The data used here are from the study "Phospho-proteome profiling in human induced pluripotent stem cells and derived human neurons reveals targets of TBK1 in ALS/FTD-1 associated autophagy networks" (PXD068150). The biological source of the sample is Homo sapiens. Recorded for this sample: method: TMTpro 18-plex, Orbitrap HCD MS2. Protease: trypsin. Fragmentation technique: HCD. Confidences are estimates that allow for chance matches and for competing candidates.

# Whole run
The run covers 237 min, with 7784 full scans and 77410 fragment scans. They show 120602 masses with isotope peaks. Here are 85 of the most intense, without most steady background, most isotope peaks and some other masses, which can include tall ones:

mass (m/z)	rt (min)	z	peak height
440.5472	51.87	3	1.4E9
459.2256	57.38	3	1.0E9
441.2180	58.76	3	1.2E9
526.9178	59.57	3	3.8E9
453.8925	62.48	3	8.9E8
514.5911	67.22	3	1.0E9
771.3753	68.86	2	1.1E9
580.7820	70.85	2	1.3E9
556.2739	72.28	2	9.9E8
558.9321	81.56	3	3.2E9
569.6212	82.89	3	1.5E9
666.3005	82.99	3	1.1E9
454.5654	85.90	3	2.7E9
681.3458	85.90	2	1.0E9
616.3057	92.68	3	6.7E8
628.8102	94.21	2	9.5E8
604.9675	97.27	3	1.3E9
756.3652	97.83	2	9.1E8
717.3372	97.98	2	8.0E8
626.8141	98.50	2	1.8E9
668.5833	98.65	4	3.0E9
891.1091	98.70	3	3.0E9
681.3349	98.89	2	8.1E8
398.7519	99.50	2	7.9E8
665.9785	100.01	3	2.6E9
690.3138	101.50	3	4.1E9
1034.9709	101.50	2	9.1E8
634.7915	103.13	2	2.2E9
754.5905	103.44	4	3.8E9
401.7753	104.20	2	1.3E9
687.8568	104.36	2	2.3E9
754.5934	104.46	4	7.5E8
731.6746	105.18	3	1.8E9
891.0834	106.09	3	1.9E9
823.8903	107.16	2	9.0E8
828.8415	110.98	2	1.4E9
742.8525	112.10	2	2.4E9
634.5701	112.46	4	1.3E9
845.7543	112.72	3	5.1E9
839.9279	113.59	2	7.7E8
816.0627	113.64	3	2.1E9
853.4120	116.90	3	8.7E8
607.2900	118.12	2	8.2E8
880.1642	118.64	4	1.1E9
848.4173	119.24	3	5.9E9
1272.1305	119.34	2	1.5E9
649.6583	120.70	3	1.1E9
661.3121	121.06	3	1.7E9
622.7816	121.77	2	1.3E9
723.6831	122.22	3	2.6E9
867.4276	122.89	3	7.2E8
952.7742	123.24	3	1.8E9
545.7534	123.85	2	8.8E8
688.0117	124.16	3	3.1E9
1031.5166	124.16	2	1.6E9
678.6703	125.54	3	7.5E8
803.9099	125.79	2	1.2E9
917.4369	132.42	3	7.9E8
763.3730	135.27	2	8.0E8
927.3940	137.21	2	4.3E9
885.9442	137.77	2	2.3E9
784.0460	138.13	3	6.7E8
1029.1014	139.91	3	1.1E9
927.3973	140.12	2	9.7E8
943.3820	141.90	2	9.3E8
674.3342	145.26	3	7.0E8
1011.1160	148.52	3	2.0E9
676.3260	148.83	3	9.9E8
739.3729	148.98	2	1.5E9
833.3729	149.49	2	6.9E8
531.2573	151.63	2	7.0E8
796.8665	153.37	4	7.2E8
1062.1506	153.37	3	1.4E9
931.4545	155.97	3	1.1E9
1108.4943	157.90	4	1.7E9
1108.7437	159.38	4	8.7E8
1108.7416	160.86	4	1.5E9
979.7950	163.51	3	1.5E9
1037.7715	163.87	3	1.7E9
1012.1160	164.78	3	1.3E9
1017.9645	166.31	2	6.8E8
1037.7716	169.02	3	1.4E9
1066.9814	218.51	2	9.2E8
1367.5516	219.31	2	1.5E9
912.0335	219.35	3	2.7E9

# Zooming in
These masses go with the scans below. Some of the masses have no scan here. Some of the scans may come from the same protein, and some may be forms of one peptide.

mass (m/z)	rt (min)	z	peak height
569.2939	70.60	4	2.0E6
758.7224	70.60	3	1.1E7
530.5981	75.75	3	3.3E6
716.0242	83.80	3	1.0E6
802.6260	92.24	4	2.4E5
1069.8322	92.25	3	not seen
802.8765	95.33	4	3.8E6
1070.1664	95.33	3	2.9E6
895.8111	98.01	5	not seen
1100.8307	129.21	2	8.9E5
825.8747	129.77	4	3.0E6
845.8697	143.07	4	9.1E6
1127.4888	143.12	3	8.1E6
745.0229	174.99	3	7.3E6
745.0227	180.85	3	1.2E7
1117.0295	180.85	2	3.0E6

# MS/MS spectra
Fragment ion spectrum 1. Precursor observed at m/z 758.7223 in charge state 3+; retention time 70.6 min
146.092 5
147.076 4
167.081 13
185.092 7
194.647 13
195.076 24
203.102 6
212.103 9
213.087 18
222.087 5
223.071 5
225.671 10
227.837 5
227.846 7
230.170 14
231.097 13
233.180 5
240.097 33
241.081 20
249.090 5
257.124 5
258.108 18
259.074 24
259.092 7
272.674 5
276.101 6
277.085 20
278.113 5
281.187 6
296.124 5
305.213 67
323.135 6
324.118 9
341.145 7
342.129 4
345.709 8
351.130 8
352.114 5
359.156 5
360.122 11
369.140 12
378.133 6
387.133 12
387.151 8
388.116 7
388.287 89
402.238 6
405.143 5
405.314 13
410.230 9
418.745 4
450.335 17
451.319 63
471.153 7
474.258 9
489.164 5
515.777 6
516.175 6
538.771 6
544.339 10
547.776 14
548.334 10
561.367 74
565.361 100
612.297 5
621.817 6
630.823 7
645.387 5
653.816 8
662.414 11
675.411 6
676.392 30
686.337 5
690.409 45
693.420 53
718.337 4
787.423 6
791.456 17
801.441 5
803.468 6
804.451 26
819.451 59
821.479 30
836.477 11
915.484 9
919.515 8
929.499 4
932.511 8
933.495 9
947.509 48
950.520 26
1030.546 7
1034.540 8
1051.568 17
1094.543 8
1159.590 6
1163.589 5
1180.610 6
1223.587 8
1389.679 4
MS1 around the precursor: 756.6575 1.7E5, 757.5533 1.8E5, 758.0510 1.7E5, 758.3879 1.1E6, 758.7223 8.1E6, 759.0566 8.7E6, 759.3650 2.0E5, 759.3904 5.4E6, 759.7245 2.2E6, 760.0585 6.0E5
Top hit: K(tmtpro)QEEQM(ox)ETEQQNK(tmtpro) (0.85); or (tmtpro)-KQEEQM(ox)ETEQQNK(tmtpro) (0.10)
Too few site-determining ions to place the modification firmly.
Peak assignments (top candidate):
- internal ET-CO, 203.102
- internal ET-H2O, 213.087
- internal ET, 231.097
- internal QE-H2O, 240.097
- internal EE-H2O, 241.081
- internal M(ox)E-CO, 249.090
- internal QQ, 257.124
- internal QE, 258.108
- internal M(ox)E-H2O, 259.074
- internal EE, 259.092
- b2-NH3^2, 272.674
- internal QM(ox), 276.101
- internal M(ox)E, 277.085
- b2^2, 281.187
- tag ion, 305.213
- internal TEQ-H2O, 341.145
- b3^2, 345.709
- internal TEQ, 359.156
- internal M(ox)ET-H2O, 360.122
- internal QEE-H2O, 369.140
- internal M(ox)ET, 378.133
- internal EQM(ox)-H2O, 387.133
- internal QEE, 387.151
- internal EQM(ox), 405.143
- a1, 405.314
- b4^2, 410.230
- y1, 451.319
- b5^2, 474.258
- b6-H2O^2, 538.771
- b2-NH3, 544.339
- b6^2, 547.776
- y2-NH3, 548.334
- b2, 561.367
- y2, 565.361
- b7^2, 612.297
- b8-H2O^2, 653.816
- a3, 662.414
- y3-H2O, 675.411
- y3-NH3, 676.392
- b3, 690.409
- y3, 693.420
- b9-H2O^2, 718.337
- a4, 791.456
- b4-H2O, 801.441
- y4-H2O, 803.468
- y4-NH3, 804.451
- b4, 819.451
- y4, 821.479
- a5, 919.515
- b5-H2O, 929.499
- y5-H2O, 932.511
- y5-NH3, 933.495
- b5, 947.509
- y5, 950.520
- b6-CH4SO, 1030.546
- y6-NH3, 1034.540
- y6, 1051.568
- b6, 1094.543
- b7-CH4SO, 1159.590
- y7-NH3, 1163.589
- y7, 1180.610
- b7, 1223.587
- b9-CH4SO, 1389.679

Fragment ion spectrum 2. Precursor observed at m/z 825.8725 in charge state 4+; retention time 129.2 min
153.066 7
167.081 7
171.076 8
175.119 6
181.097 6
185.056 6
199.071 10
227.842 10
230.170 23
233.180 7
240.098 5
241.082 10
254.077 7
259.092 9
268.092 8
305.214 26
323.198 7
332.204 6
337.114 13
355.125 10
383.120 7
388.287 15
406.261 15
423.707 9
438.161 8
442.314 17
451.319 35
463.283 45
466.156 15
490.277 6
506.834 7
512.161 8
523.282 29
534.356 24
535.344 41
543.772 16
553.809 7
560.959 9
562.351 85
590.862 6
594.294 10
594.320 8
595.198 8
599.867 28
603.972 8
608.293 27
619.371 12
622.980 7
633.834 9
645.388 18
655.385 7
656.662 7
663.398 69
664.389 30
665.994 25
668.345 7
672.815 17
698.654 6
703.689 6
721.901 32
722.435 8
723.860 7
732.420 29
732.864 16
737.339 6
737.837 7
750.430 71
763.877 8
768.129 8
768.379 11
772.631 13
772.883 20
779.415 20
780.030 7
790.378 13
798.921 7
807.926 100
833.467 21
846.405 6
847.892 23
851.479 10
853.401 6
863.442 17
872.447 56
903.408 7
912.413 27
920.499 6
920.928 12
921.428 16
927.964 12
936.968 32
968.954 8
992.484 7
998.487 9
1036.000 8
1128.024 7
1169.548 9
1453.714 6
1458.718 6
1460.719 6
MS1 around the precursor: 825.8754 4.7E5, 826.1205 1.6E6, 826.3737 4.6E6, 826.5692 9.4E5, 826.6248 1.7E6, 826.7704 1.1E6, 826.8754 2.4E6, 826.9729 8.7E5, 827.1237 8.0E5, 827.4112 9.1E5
Top hit: (tmtpro)-TGVTSTS(ph)DS(ph)EEEGDDQEGEK(tmtpro)K(tmtpro) (0.85)
Peak assignments:
- tag ion, 305.214
- b1, 406.261
- y2^2, 442.314
- y1, 451.319
- b2, 463.283
- y3^2, 506.834
- a3, 534.356
- y4^2, 535.344
- b3, 562.351
- y5-H2O^2, 590.862
- y5^2, 599.867
- internal GEK(tmtpro), 619.371
- b4-H2O, 645.388
- y6-NH3^2, 655.385
- b4, 663.398
- a5, 722.435
- b5-H2O, 732.420
- b5, 750.430
- y9-NH3^2, 798.921
- b6-H2O, 833.467
- b6, 851.479
- y10-NH3^2, 863.442
- b7-H3PO4, 920.499
- y11-NH3^2, 927.964
- y12-NH3^2, 992.484

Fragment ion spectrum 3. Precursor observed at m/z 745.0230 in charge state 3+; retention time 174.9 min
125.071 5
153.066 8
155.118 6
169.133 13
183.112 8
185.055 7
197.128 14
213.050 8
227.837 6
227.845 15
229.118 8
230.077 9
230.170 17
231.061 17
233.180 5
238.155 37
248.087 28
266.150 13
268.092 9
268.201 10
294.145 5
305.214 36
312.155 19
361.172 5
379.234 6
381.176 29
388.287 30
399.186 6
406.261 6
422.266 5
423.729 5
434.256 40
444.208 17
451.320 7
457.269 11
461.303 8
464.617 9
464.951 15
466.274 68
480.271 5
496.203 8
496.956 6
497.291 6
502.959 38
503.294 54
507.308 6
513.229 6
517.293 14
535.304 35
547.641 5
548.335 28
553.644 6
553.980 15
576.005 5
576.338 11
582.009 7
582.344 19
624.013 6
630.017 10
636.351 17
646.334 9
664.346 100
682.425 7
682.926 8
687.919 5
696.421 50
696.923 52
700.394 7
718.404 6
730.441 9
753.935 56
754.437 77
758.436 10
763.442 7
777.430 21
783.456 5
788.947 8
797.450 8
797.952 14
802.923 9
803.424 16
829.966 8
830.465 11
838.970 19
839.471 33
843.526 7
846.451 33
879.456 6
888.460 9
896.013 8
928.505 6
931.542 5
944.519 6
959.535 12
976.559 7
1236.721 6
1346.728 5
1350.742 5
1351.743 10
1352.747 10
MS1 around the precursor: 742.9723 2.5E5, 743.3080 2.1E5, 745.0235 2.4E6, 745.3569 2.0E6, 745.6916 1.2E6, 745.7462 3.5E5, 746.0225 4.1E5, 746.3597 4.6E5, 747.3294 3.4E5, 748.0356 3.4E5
Top hit: (tmtpro)-ETEIS(ph)LK(tmtpro)DS(ph)TLDN (0.60); or (tmtpro)-ETEIS(ph)LK(tmtpro)DST(ph)LDN (0.40)
Too few site-determining ions to place the modification firmly.
Peak assignments (top candidate):
- y2-H2O, 230.077
- y2-NH3, 231.061
- y2, 248.087
- tag ion, 305.214
- y3, 361.172
- a1, 406.261
- b1, 434.256
- y4-H2O, 444.208
- a2, 507.308
- b2-H2O, 517.293
- b2, 535.304
- a3, 636.351
- b3-H2O, 646.334
- b3, 664.346
- b7-H3PO4^2, 696.421
- b7-H3PO4^2 13C, 696.923
- b8-H3PO4^2, 753.935
- b8-H3PO4^2 13C, 754.437
- b4, 777.430
- b8^2, 802.923
- b8^2 13C, 803.424
- b5-H3PO4, 846.451
- b6-H3PO4, 959.535

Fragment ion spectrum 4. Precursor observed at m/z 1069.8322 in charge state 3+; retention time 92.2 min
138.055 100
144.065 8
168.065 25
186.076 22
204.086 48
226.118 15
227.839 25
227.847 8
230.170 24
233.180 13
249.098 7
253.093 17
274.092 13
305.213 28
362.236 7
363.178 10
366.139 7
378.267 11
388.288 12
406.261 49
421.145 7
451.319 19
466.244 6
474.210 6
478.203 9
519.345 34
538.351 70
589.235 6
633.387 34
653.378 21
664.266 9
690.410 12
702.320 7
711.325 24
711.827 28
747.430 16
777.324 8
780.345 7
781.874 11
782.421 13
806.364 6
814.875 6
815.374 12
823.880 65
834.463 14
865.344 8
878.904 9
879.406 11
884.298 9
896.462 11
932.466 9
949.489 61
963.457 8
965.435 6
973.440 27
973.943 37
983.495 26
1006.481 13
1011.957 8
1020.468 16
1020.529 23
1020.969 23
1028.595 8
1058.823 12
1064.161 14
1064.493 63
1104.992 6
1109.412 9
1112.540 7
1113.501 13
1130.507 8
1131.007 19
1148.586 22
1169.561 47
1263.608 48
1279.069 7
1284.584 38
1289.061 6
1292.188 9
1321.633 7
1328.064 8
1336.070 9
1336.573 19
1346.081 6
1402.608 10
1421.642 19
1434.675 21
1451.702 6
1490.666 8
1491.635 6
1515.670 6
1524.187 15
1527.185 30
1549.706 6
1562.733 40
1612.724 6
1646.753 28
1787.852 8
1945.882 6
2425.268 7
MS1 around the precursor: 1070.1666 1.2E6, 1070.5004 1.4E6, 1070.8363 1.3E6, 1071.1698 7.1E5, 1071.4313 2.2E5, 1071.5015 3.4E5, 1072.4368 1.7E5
Top hit: (tmtpro)-TLNGGSDAQDGNQPQHNGESNEDSK(tmtpro) (0.90)
Peak assignments:
- tag ion, 305.213
- internal PQH, 363.178
- a1, 378.267
- b1, 406.261
- y1, 451.319
- b2, 519.345
- y2, 538.351
- b3, 633.387
- y3, 653.378
- b4, 690.410
- y10-NH3^2, 702.320
- b5, 747.430
- y4, 782.421
- y12-NH3^2, 814.875
- y12-NH3^2 13C, 815.374
- b6, 834.463
- y13-NH3^2, 878.904
- y13-NH3^2 13C, 879.406
- y5, 896.462
- b7-NH3, 932.466
- b7, 949.489
- y6, 983.495
- b8, 1020.529
- parent-NH3^3, 1064.161
- y7, 1112.540
- b9, 1148.586
- y8, 1169.561
- b10, 1263.608
- y23-H2O^2, 1336.070
- y23-NH3^2, 1336.573
- b12, 1434.675
- b13, 1562.733
- b15, 1787.852

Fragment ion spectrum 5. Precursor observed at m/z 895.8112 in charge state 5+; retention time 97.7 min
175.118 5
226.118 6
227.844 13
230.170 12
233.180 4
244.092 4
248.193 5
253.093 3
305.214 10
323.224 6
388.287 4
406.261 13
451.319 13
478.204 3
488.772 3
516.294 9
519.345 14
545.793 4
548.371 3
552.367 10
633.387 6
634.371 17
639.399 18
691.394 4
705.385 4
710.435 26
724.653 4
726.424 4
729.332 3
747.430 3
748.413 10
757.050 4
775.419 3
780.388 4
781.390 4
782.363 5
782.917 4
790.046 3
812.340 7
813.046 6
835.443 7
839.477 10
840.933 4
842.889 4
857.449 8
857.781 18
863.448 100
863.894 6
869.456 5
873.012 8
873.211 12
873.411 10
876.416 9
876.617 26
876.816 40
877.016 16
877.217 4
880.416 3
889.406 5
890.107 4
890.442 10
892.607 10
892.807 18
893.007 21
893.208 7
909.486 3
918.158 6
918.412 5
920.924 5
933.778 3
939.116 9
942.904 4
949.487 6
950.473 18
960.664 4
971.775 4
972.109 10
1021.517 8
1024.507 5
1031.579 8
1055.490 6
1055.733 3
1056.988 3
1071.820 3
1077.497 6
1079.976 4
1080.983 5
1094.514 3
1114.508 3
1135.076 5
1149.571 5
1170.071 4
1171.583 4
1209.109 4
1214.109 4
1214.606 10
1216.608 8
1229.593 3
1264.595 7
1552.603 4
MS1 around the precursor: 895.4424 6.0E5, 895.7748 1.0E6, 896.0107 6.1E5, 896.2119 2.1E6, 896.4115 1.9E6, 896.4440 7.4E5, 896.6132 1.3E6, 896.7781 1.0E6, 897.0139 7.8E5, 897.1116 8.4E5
Relative to scan 4, this peptide measures about 1267.54 Da heavier. Recurring here: scan 4's b1, b2 and y1.
Top hit: (tmtpro)-TLN(deam)GGSDAQDGNQPQHNGES(ph)NEDSK(tmtpro)DNHEASTK(tmtpro) (0.90)
Peak assignments:
- tag ion, 305.214
- b1, 406.261
- y1, 451.319
- y6^2, 488.772
- b2, 519.345
- y7^2, 545.793
- y2, 552.367
- b3, 634.371
- y3, 639.399
- b4, 691.394
- y4, 710.435
- b5, 748.413
- b6, 835.443
- y5, 839.477
- b7, 950.473
- b8, 1021.517
- b9, 1149.571
- b10, 1264.595

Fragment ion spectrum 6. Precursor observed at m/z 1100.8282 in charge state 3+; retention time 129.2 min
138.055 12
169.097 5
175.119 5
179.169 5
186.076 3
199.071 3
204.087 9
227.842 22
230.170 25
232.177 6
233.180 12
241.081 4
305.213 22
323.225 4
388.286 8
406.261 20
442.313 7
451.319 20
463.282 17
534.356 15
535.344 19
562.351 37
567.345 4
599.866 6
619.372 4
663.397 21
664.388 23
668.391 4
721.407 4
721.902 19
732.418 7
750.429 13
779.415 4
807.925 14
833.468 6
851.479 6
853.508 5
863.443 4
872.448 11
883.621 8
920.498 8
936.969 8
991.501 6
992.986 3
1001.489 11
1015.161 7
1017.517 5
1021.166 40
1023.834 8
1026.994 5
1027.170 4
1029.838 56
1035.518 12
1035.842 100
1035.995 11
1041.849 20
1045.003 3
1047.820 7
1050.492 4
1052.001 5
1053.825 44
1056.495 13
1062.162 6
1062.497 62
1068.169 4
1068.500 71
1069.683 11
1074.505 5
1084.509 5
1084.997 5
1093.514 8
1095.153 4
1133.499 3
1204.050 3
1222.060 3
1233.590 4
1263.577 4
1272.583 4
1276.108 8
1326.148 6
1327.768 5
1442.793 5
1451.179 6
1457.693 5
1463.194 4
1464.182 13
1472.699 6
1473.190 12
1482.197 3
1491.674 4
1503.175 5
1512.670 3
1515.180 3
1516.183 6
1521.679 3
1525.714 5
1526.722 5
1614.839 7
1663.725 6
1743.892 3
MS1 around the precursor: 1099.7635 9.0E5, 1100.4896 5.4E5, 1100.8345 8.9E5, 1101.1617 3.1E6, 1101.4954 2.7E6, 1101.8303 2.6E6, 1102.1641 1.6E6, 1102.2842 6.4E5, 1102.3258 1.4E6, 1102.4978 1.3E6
Same neutral mass as scan 2, in a different charge state and at about the same time. Recurring here: that scan's b3, b4, b5, b6, y1, y2^2, y4^2 and y5^2.
Top hit: (tmtpro)-TGVTSTS(ph)DS(ph)EEEGDDQEGEK(tmtpro)K(tmtpro) (0.95)
Peak assignments:
- tag ion, 305.213
- b1, 406.261
- y2^2, 442.313
- y1, 451.319
- b2, 463.282
- a3, 534.356
- y4^2, 535.344
- b3, 562.351
- y5^2, 599.866
- internal GEK(tmtpro), 619.372
- b4, 663.397
- y7^2, 721.407
- b5-H2O, 732.418
- b5, 750.429
- b6-H2O, 833.468
- b6, 851.479
- y10-NH3^2, 863.443
- y2, 883.621
- b7-H3PO4, 920.498
- b8-H3PO4, 1035.518
- parent-H3PO4^3, 1068.169
- y4, 1069.683
- parent-NH3^3, 1095.153
- b8, 1133.499

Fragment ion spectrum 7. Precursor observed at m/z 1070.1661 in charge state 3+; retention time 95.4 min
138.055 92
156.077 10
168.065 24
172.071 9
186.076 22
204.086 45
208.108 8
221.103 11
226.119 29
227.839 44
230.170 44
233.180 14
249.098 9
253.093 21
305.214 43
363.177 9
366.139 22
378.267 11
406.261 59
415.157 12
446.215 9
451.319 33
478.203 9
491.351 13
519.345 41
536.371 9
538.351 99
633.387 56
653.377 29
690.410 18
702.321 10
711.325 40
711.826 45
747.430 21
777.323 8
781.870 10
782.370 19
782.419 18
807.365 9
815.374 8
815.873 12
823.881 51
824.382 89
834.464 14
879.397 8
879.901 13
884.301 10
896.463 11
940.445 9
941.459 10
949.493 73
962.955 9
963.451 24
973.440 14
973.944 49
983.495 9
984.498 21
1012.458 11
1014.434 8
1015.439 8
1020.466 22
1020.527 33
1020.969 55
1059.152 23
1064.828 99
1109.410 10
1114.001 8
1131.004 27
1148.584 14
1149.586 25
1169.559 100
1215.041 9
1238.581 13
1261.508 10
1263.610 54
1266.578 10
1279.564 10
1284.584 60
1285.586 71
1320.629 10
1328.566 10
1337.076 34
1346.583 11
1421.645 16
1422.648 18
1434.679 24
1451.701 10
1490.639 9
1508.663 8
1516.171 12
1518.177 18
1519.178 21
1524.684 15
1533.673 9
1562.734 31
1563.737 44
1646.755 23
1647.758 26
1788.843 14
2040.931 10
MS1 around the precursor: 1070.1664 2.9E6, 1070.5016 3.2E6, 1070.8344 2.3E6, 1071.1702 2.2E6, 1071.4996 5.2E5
Relative to scan 4, this peptide measures about 1.00 Da heavier. Shared peaks include that scan's b13, y1, y2, y3, y4, y5, y6 and y8.
Top hit: (tmtpro)-TLNGGSDAQDGNQPQHN(deam)GESNEDSK(tmtpro) (0.99)
Peak assignments:
- internal NG, 172.071
- internal QP, 226.119
- internal HN(deam), 253.093
- tag ion, 305.214
- internal PQH, 363.177
- a1, 378.267
- b1, 406.261
- internal QDGN, 415.157
- y1, 451.319
- internal PQHN(deam), 478.203
- a2, 491.351
- b2, 519.345
- y2, 538.351
- b3, 633.387
- y3, 653.377
- b4, 690.410
- y10-H2O^2, 702.321
- y10^2, 711.325
- y10^2 13C, 711.826
- b5, 747.430
- y4, 782.419
- y12-NH3^2, 815.374
- y12-NH3^2 13C, 815.873
- y12^2, 823.881
- y12^2 13C, 824.382
- b6, 834.464
- y13-NH3^2, 879.397
- y13-NH3^2 13C, 879.901
- y5, 896.463
- b7, 949.493
- b16^2, 962.955
- y15^2, 973.440
- y6, 983.495
- b17^2, 1020.466
- b8, 1020.527
- b9, 1148.584
- y8, 1169.559
- b10, 1263.610
- y9-H2O, 1266.578
- y9, 1284.584
- y9 13C, 1285.586
- b11, 1320.629
- y10, 1421.645
- y10 13C, 1422.648
- b12, 1434.679
- b13, 1562.734
- b13 13C, 1563.737
- y12, 1646.755
- y12 13C, 1647.758

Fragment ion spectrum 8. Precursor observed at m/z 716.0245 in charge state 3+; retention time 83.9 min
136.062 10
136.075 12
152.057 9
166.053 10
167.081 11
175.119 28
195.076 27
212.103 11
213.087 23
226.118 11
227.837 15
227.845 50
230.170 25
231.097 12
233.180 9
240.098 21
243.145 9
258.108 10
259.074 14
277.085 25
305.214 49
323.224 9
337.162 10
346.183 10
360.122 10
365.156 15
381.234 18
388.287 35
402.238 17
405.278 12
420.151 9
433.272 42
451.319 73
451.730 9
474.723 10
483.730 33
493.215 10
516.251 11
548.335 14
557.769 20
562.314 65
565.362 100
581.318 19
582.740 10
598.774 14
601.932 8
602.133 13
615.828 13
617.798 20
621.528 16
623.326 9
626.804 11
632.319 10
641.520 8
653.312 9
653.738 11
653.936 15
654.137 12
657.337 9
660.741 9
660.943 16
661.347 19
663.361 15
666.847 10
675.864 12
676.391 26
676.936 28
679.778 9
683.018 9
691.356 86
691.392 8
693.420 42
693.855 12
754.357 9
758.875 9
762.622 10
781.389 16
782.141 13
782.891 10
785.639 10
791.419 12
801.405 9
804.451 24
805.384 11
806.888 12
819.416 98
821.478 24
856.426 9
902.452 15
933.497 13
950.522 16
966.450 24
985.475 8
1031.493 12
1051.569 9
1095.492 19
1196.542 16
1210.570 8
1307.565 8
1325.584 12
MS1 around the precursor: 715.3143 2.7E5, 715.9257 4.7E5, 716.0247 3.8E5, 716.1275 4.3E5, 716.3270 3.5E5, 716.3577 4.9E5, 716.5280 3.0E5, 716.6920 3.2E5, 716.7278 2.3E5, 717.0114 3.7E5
Compared with scan 1, this peptide measures about 128.09 Da lighter. The peaks in common include that scan's y1, y2, y3, y4, y5 and y6. Shifted by that mass: scan 1's b2 to 433.272 (b1 here), b3 to 562.314 (b2 here), b4 to 691.356 (b3 here), b5 to 819.416 (b4 here), b6 to 966.450 (b5 here).
Top hit: (tmtpro)-QEEQM(ox)ETEQQNK(tmtpro) (0.99)
Peak assignments:
- internal ET-H2O, 213.087
- internal ET, 231.097
- internal EQ-H2O, 240.098
- internal EQ, 258.108
- internal M(ox)E-H2O, 259.074
- internal M(ox)E, 277.085
- tag ion, 305.214
- a1, 405.278
- b1, 433.272
- y1, 451.319
- y2-NH3, 548.335
- b2, 562.314
- y2, 565.362
- a3, 663.361
- y3-NH3, 676.391
- b3, 691.356
- y3, 693.420
- a4, 791.419
- b4-H2O, 801.405
- y4-NH3, 804.451
- b4, 819.416
- y4, 821.478
- b5-CH4SO, 902.452
- y5-NH3, 933.497
- y5, 950.522
- b5, 966.450
- b6-CH4SO, 1031.493
- y6, 1051.569
- b6, 1095.492
- b7, 1196.542
- b8-H2O, 1307.565
- b8, 1325.584

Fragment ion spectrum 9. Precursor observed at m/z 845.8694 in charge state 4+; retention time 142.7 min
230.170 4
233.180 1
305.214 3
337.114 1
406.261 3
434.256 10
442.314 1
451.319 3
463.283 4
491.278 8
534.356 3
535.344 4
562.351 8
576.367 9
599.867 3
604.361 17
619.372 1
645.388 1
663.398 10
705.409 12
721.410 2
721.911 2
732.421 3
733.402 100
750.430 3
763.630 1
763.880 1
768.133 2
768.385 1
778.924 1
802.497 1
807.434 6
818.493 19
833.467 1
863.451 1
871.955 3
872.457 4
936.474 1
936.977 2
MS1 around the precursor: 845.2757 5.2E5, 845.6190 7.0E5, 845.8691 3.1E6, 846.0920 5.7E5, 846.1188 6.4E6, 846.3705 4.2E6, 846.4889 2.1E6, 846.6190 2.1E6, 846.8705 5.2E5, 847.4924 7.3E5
Against scan 6, the neutral mass is about 79.99 Da heavier. Recurring here: that scan's b3, b4, b5, y1, y2^2, y4^2, y5^2 and y7^2.
Top hit: (tmtpro)-TGVTST(ph)S(ph)DS(ph)EEEGDDQEGEK(tmtpro)K(tmtpro) (0.85); or (tmtpro)-TGVTS(ph)TS(ph)DS(ph)EEEGDDQEGEK(tmtpro)K(tmtpro) (0.10)
Too few site-determining ions to place the modification firmly.
Peak assignments (top candidate):
- tag ion, 305.214
- b1, 406.261
- y2^2, 442.314
- y1, 451.319
- b2, 463.283
- a3, 534.356
- y4^2, 535.344
- b3, 562.351
- y5^2, 599.867
- internal GEK(tmtpro), 619.372
- b4-H2O, 645.388
- b4, 663.398
- y7^2, 721.410
- y7^2 13C, 721.911
- b5-H2O, 732.421
- b5, 750.430
- y8^2, 778.924
- y9^2, 807.434
- b6-H3PO4, 833.467
- y10^2, 871.955
- y10^2 13C, 872.457
- y11^2, 936.474
- y11^2 13C, 936.977

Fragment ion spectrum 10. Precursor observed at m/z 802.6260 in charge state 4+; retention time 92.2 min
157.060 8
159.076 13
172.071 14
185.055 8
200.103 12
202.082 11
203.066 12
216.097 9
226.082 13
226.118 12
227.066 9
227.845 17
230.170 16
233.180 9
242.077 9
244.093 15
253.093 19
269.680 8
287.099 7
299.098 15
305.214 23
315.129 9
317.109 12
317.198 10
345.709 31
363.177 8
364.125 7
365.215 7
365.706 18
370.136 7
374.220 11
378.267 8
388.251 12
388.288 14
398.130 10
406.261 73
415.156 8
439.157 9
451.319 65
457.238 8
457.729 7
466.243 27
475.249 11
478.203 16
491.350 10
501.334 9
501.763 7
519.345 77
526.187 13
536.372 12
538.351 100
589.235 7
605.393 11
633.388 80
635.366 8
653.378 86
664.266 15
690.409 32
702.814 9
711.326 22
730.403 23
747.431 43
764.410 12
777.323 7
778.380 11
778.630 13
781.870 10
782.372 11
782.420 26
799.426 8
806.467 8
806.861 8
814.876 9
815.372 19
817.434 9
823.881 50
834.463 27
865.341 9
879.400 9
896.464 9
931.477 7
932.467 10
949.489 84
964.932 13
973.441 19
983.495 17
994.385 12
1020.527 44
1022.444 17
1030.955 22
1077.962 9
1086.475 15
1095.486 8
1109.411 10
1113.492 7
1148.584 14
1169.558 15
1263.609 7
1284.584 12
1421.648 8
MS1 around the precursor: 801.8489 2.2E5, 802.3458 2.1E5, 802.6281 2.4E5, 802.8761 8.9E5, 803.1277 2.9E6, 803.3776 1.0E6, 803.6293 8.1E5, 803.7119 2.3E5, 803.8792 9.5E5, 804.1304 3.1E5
Same neutral mass as scan 4, in a different charge state and at about the same time. Recurring here: that scan's b10, y1, y2, y3, y4, y5, y6 and y8.
Top hit: (tmtpro)-TLNGGSDAQDGNQPQHNGESNEDSK(tmtpro) (0.90)
Peak assignments:
- internal NG, 172.071
- internal SD-H2O, 185.055
- internal AQ, 200.103
- internal SN, 202.082
- internal SD, 203.066
- internal QD-CO, 216.097
- internal QP, 226.118
- internal QD, 244.093
- y2^2, 269.680
- internal DGN, 287.099
- tag ion, 305.214
- internal DAQ, 315.129
- internal GGSD, 317.109
- internal PQH, 363.177
- a1, 378.267
- b1, 406.261
- internal QDGN, 415.156
- y1, 451.319
- a2, 491.350
- b2-H2O, 501.334
- b2, 519.345
- y2, 538.351
- a3, 605.393
- b3, 633.388
- y3-H2O, 635.366
- y3, 653.378
- b4, 690.409
- b5-NH3, 730.403
- b5, 747.431
- y4-H2O, 764.410
- y4, 782.420
- a6, 806.467
- y12-NH3^2, 814.876
- b6-NH3, 817.434
- b6, 834.463
- y5, 896.464
- b7-H2O, 931.477
- b7-NH3, 932.467
- b7, 949.489
- y6, 983.495
- b8, 1020.527
- b9, 1148.584
- y8, 1169.558
- b10, 1263.609

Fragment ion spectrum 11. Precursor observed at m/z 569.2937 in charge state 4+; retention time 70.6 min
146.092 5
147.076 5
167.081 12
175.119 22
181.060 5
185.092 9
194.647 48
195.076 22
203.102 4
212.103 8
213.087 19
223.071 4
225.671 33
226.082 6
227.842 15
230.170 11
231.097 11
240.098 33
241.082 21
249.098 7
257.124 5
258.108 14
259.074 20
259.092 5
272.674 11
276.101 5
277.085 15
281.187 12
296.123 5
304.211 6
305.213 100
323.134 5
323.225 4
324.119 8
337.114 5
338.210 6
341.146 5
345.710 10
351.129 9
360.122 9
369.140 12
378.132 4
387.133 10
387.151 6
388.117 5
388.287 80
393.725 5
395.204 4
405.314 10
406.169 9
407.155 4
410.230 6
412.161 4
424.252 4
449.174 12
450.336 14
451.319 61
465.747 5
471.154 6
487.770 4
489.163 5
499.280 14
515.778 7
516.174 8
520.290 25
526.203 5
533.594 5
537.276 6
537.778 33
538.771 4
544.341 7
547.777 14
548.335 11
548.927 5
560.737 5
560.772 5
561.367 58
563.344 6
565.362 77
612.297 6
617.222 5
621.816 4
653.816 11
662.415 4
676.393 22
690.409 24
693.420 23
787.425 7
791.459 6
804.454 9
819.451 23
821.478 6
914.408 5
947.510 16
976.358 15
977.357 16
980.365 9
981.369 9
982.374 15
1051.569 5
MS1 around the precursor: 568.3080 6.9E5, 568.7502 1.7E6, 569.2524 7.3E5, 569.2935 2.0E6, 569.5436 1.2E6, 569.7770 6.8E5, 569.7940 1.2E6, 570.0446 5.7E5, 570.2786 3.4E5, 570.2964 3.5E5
Same neutral mass as scan 1, at another charge and at about the same time. The peaks in common include that scan's b5, b6^2, b7^2, y1, y2, y3, y4 and y6.
Top hit: K(tmtpro)QEEQM(ox)ETEQQNK(tmtpro) (0.85); or (tmtpro)-KQEEQM(ox)ETEQQNK(tmtpro) (0.15)
Too few site-determining ions to place the modification firmly.
Peak assignments (top candidate):
- b2-NH3^2, 272.674
- b2^2, 281.187
- tag ion, 305.213
- b3^2, 345.710
- internal M(ox)ET-H2O, 360.122
- internal QEE-H2O, 369.140
- internal M(ox)ET, 378.132
- internal QEE, 387.151
- a1, 405.314
- b4^2, 410.230
- y1, 451.319
- b5-NH3^2, 465.747
- b6-H2O^2, 538.771
- b2-NH3, 544.341
- b6^2, 547.777
- y2-NH3, 548.335
- b2, 561.367
- y2, 565.362
- b7^2, 612.297
- b8-H2O^2, 653.816
- a3, 662.415
- y3-NH3, 676.393
- b3, 690.409
- y3, 693.420
- a4, 791.459
- y4-NH3, 804.454
- b4, 819.451
- y4, 821.478
- b5, 947.510
- y6, 1051.569

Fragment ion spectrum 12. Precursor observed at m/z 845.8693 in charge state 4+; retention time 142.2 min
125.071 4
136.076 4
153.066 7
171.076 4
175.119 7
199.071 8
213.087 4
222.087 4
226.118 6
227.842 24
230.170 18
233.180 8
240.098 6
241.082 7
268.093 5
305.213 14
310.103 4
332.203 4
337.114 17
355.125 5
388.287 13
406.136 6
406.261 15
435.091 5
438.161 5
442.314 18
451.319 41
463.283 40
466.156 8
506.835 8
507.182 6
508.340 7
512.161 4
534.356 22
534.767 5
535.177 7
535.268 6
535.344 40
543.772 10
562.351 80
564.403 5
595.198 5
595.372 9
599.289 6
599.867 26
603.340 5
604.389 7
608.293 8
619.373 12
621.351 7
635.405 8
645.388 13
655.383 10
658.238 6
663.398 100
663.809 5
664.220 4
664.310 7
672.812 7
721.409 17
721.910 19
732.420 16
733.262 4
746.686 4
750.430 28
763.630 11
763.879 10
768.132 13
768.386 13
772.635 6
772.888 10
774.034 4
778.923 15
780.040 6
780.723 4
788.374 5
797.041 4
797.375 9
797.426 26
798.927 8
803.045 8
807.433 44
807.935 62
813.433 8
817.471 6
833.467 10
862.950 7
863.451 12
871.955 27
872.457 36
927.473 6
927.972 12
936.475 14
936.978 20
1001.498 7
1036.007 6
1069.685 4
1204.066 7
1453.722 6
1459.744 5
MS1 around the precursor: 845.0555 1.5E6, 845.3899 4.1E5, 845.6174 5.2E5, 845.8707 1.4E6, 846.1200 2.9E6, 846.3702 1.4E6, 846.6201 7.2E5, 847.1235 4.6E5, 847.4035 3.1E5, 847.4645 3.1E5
Same precursor as scan 9. The peaks in common include scan 9's y2^2, y4^2, y5^2, y7^2, y8^2, y9^2, y10^2 and y11^2.
Top hit: (tmtpro)-TGVTST(ph)S(ph)DS(ph)EEEGDDQEGEK(tmtpro)K(tmtpro) (0.90)
Peak assignments:
- tag ion, 305.213
- b1, 406.261
- y2^2, 442.314
- y1, 451.319
- b2, 463.283
- y3^2, 506.835
- a3, 534.356
- y4^2, 535.344
- b3, 562.351
- y5^2, 599.867
- internal GEK(tmtpro), 619.373
- a4, 635.405
- b4-H2O, 645.388
- y6-NH3^2, 655.383
- b4, 663.398
- y7^2, 721.409
- y7^2 13C, 721.910
- b5-H2O, 732.420
- b5, 750.430
- y8^2, 778.923
- y9-NH3^2, 798.927
- y9^2, 807.433
- y9^2 13C, 807.935
- b6-H3PO4, 833.467
- y10-H2O^2, 862.950
- y10-H2O^2 13C, 863.451
- y10^2, 871.955
- y10^2 13C, 872.457
- y11-H2O^2, 927.473
- y11-H2O^2 13C, 927.972
- y11^2, 936.475
- y11^2 13C, 936.978
- y4, 1069.685

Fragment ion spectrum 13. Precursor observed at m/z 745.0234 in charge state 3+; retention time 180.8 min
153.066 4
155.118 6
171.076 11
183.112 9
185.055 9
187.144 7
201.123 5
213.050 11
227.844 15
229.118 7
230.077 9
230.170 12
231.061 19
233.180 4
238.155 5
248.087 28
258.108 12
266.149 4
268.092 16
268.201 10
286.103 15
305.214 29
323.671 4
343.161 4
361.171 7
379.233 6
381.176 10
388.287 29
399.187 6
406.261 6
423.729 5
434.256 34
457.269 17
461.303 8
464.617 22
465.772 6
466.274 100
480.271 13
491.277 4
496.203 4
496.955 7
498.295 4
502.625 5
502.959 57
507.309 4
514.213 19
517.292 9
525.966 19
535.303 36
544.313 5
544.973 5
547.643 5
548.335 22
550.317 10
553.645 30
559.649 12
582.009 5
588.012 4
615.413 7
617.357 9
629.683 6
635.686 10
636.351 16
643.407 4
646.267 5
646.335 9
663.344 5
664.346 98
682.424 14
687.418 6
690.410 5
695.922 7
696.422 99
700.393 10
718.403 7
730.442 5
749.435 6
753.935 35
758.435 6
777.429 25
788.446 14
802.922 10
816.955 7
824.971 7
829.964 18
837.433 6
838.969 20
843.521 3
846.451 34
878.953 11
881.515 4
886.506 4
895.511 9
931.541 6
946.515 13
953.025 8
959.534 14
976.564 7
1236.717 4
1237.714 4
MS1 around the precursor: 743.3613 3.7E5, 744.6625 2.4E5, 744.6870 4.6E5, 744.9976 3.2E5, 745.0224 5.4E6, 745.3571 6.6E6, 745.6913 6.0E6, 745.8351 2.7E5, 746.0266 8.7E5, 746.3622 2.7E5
Top hit: (tmtpro)-ETEIS(ph)LK(tmtpro)DS(ph)TLDN (0.98)
Peak assignments:
- y2-H2O, 230.077
- y2-NH3, 231.061
- y2, 248.087
- tag ion, 305.214
- y3-H2O, 343.161
- y3, 361.171
- a1, 406.261
- b1, 434.256
- a2, 507.309
- b2-H2O, 517.292
- b2, 535.303
- a3, 636.351
- y6-H3PO4, 646.267
- b3-H2O, 646.335
- b3, 664.346
- b7-H3PO4^2, 696.422
- a4, 749.435
- b8-H3PO4^2, 753.935
- b4, 777.429
- b8^2, 802.922
- b9-H3PO4^2, 837.433
- b5-H3PO4, 846.451
- b6-H3PO4, 959.534

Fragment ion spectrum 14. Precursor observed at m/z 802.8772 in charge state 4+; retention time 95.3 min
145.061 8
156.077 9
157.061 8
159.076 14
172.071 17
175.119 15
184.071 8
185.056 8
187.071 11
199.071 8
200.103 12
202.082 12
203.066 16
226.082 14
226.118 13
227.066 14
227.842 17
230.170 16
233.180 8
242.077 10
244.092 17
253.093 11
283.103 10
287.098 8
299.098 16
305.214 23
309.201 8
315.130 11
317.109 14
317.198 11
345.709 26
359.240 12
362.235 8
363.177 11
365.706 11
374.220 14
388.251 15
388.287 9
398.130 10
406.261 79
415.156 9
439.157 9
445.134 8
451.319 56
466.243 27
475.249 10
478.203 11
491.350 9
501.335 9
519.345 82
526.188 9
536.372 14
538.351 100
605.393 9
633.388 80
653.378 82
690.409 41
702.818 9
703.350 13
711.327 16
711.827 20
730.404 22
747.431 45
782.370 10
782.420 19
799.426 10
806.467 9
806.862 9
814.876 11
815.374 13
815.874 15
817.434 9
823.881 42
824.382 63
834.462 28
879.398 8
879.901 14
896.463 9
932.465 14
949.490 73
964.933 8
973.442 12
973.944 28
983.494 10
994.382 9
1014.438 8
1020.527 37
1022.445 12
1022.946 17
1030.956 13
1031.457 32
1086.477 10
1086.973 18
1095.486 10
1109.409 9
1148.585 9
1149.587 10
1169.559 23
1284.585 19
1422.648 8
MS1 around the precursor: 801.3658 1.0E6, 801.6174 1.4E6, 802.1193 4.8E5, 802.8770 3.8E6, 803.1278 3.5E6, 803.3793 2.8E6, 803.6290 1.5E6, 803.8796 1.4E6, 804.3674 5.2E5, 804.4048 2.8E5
Same neutral mass as scan 7, at another charge and at about the same time. The peaks in common include scan 7's y4, y5, y6, y8, y9, y10^2, y12^2 and y15^2.
Top hit: (tmtpro)-TLNGGSDAQDGNQPQHN(deam)GESNEDSK(tmtpro) (0.99)
Peak assignments:
- internal GS, 145.061
- internal DA-CO, 159.076
- internal NG, 172.071
- internal SN-H2O, 184.071
- internal SD-H2O, 185.056
- internal DA, 187.071
- internal AQ, 200.103
- internal SN, 202.082
- internal SD, 203.066
- internal QP, 226.118
- internal QD, 244.092
- internal HN(deam), 253.093
- internal DGN, 287.098
- tag ion, 305.214
- internal DAQ, 315.130
- internal GGSD, 317.109
- internal PQH, 363.177
- b1, 406.261
- internal QDGN, 415.156
- internal HN(deam)GE, 439.157
- y1, 451.319
- internal PQHN(deam), 478.203
- a2, 491.350
- b2-H2O, 501.335
- b2, 519.345
- y2, 538.351
- a3, 605.393
- b3, 633.388
- y3, 653.378
- b4, 690.409
- y10-NH3^2, 702.818
- y10^2, 711.327
- y10^2 13C, 711.827
- b5-NH3, 730.404
- b5, 747.431
- y4, 782.420
- a6, 806.467
- y12-H2O^2, 814.876
- y12-NH3^2, 815.374
- y12-NH3^2 13C, 815.874
- b6-NH3, 817.434
- y12^2, 823.881
- y12^2 13C, 824.382
- b6, 834.462
- y13-NH3^2, 879.398
- y13-NH3^2 13C, 879.901
- y5, 896.463
- b7-NH3, 932.465
- b7, 949.490
- y15-NH3^2, 964.933
- y15^2, 973.442
- y6, 983.494
- b8, 1020.527
- y16-NH3^2, 1022.445
- y16-NH3^2 13C, 1022.946
- y16^2, 1030.956
- y17-NH3^2, 1086.477
- y17-NH3^2 13C, 1086.973
- b9, 1148.585
- b9 13C, 1149.587
- y8, 1169.559
- y9, 1284.585

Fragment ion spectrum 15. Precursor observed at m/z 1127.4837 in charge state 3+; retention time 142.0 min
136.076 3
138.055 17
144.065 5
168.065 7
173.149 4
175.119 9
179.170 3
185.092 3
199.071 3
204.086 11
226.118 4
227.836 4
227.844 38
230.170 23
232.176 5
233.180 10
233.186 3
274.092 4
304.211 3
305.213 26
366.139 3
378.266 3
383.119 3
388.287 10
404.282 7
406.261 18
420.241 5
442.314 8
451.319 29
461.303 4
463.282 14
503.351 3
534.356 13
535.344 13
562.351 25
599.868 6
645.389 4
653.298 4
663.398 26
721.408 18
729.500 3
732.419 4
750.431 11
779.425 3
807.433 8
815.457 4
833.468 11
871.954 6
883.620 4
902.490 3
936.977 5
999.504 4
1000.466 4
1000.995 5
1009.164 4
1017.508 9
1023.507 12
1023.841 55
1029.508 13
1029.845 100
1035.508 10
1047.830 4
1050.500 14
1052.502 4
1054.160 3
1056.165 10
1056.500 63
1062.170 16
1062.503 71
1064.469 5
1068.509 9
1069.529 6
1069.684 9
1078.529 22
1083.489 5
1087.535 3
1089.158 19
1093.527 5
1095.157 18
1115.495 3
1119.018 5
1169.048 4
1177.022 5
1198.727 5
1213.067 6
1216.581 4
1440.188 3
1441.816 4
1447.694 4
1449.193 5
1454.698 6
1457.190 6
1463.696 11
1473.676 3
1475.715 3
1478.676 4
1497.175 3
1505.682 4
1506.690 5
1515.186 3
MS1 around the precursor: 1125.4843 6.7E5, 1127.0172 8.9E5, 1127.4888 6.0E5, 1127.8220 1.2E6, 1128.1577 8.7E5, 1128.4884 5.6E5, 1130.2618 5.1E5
The same neutral mass as scan 12, in a different charge state and at about the same time. Shared peaks include scan 12's y1, y2^2, y4, y4^2, y5^2, y7^2, y9^2 and y10^2.
Top hit: (tmtpro)-TGVTST(ph)S(ph)DS(ph)EEEGDDQEGEK(tmtpro)K(tmtpro) (0.90); or (tmtpro)-TGVTS(ph)TS(ph)DS(ph)EEEGDDQEGEK(tmtpro)K(tmtpro) (0.05)
Too few site-determining ions to place the modification firmly.
Peak assignments (top candidate):
- tag ion, 305.213
- a1, 378.266
- b1, 406.261
- y2^2, 442.314
- y1, 451.319
- b2, 463.282
- a3, 534.356
- y4^2, 535.344
- b3, 562.351
- y5^2, 599.868
- b4-H2O, 645.389
- b4, 663.398
- y7^2, 721.408
- b5-H2O, 732.419
- b5, 750.431
- y9^2, 807.433
- b6-H3PO4, 833.468
- y10^2, 871.954
- y2, 883.620
- b7-H3PO4, 1000.466
- y12^2, 1000.995
- y13-H3PO4^2, 1035.508
- y4, 1069.684
- b8-H3PO4, 1115.495
- y5, 1198.727
- y7, 1441.816

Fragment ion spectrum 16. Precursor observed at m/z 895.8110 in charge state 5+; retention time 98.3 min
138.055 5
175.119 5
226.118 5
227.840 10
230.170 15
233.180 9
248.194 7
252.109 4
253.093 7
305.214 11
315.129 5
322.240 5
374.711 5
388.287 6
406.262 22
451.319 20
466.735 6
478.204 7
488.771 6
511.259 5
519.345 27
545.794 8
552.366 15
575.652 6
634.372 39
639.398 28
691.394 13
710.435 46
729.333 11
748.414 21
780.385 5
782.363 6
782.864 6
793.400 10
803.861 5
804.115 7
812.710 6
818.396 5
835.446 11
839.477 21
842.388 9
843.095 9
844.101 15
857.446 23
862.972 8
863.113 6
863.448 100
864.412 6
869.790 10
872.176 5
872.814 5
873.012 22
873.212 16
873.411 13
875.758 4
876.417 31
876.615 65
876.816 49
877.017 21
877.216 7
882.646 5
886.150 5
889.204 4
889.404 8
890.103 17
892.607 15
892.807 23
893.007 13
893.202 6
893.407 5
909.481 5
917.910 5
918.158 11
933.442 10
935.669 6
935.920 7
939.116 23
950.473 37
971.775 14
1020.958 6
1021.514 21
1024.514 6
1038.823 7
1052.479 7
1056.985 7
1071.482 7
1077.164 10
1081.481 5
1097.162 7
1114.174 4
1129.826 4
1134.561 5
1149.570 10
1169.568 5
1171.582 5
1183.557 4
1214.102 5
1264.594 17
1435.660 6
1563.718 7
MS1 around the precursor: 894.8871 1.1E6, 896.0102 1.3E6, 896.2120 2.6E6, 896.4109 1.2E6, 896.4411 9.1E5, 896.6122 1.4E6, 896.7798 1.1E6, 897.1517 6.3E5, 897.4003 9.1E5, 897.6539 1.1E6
The same precursor as scan 5. Shared peaks include that scan's b10, y1, y2, y3, y4, y5, y6^2 and y7^2.
Top hit: (tmtpro)-TLN(deam)GGSDAQDGNQPQHNGES(ph)NEDSK(tmtpro)DNHEASTK(tmtpro) (0.90)
Peak assignments:
- tag ion, 305.214
- internal DAQ, 315.129
- b1, 406.262
- y1, 451.319
- y6^2, 488.771
- b2, 519.345
- y7^2, 545.794
- y2, 552.366
- y10^3, 575.652
- b3, 634.372
- y3, 639.398
- b4, 691.394
- y4, 710.435
- b5, 748.414
- y16^3, 812.710
- b6, 835.446
- y5, 839.477
- y10^2, 862.972
- b7-NH3, 933.442
- b7, 950.473
- b8, 1021.514
- b9, 1149.570
- y16-H3PO4^2, 1169.568
- b10, 1264.594
- b12, 1435.660
- b13, 1563.718

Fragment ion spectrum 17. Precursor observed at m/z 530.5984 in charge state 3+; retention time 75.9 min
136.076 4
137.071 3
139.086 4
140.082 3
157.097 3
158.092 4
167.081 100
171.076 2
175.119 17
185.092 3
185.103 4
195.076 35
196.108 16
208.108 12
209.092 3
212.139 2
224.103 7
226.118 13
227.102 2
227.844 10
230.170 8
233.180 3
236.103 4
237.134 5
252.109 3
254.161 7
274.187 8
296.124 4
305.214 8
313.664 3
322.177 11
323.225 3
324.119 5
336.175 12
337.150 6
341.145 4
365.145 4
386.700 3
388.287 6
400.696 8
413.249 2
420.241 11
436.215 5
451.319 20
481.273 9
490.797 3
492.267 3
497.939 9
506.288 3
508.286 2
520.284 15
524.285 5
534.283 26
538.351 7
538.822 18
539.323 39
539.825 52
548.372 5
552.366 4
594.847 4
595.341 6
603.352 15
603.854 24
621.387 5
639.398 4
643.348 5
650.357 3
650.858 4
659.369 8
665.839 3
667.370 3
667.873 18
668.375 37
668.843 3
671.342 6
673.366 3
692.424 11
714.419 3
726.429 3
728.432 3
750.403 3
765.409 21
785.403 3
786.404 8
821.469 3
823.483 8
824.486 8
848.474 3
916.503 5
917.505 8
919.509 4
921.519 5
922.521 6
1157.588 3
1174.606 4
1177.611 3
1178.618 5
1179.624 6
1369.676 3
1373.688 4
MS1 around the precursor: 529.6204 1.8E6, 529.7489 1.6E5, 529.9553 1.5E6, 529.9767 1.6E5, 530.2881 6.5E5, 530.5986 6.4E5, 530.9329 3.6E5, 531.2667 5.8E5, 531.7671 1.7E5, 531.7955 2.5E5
Top hit: (tmtpro)-DNHEAS(ph)TK(tmtpro) (0.85)
Peak assignments:
- tag ion, 305.214
- b3^2, 336.175
- y4-H2O^2, 386.700
- b4^2, 400.696
- b1, 420.241
- b5^2, 436.215
- y1, 451.319
- parent-H3PO4^3, 497.939
- a2, 506.288
- b2, 534.283
- y2, 552.366
- y3-H3PO4, 621.387
- a3, 643.348
- b3, 671.342
- y4-H3PO4, 692.424
- y5-H3PO4, 821.469

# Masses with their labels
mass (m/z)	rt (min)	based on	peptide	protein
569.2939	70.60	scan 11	K(tmtpro)QEEQM(ox)ETEQQNK(tmtpro) (site uncertain)	PSIP1
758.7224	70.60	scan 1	K(tmtpro)QEEQM(ox)ETEQQNK(tmtpro) (site uncertain)	PSIP1
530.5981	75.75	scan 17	(tmtpro)-DNHEAS(ph)TK(tmtpro)	PSIP1
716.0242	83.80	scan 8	(tmtpro)-QEEQM(ox)ETEQQNK(tmtpro)	PSIP1
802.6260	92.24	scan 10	(tmtpro)-TLNGGSDAQDGNQPQHNGESNEDSK(tmtpro)	PSIP1
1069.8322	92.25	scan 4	(tmtpro)-TLNGGSDAQDGNQPQHNGESNEDSK(tmtpro)	PSIP1
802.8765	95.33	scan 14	(tmtpro)-TLNGGSDAQDGNQPQHN(deam)GESNEDSK(tmtpro)	PSIP1
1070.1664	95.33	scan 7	(tmtpro)-TLNGGSDAQDGNQPQHN(deam)GESNEDSK(tmtpro)	PSIP1
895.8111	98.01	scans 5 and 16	(tmtpro)-TLN(deam)GGSDAQDGNQPQHNGES(ph)NEDSK(tmtpro)DNHEASTK(tmtpro)	PSIP1
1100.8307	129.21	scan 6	(tmtpro)-TGVTSTS(ph)DS(ph)EEEGDDQEGEK(tmtpro)K(tmtpro)	PSIP1
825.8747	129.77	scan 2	(tmtpro)-TGVTSTS(ph)DS(ph)EEEGDDQEGEK(tmtpro)K(tmtpro)	PSIP1
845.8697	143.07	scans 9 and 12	(tmtpro)-TGVTST(ph)S(ph)DS(ph)EEEGDDQEGEK(tmtpro)K(tmtpro)	PSIP1
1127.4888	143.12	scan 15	(tmtpro)-TGVTST(ph)S(ph)DS(ph)EEEGDDQEGEK(tmtpro)K(tmtpro) (site uncertain)	PSIP1
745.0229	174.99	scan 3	(tmtpro)-ETEIS(ph)LK(tmtpro)DS(ph)TLDN (site uncertain)	PSIP1
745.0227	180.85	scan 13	(tmtpro)-ETEIS(ph)LK(tmtpro)DS(ph)TLDN	PSIP1
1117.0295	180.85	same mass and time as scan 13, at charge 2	(tmtpro)-ETEIS(ph)LK(tmtpro)DS(ph)TLDN	PSIP1

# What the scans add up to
- Scans 1, 2, 3, 4, 5, 6, 7, 8, 9, 10, 11, 12, 13, 14, 15, 16 and 17: 7 peptides of PC4 and SFRS1-interacting protein (PSIP1, O75475). These scans cover residues 267-287, 317-329, 477-509 and 518-530 of its 530 residues.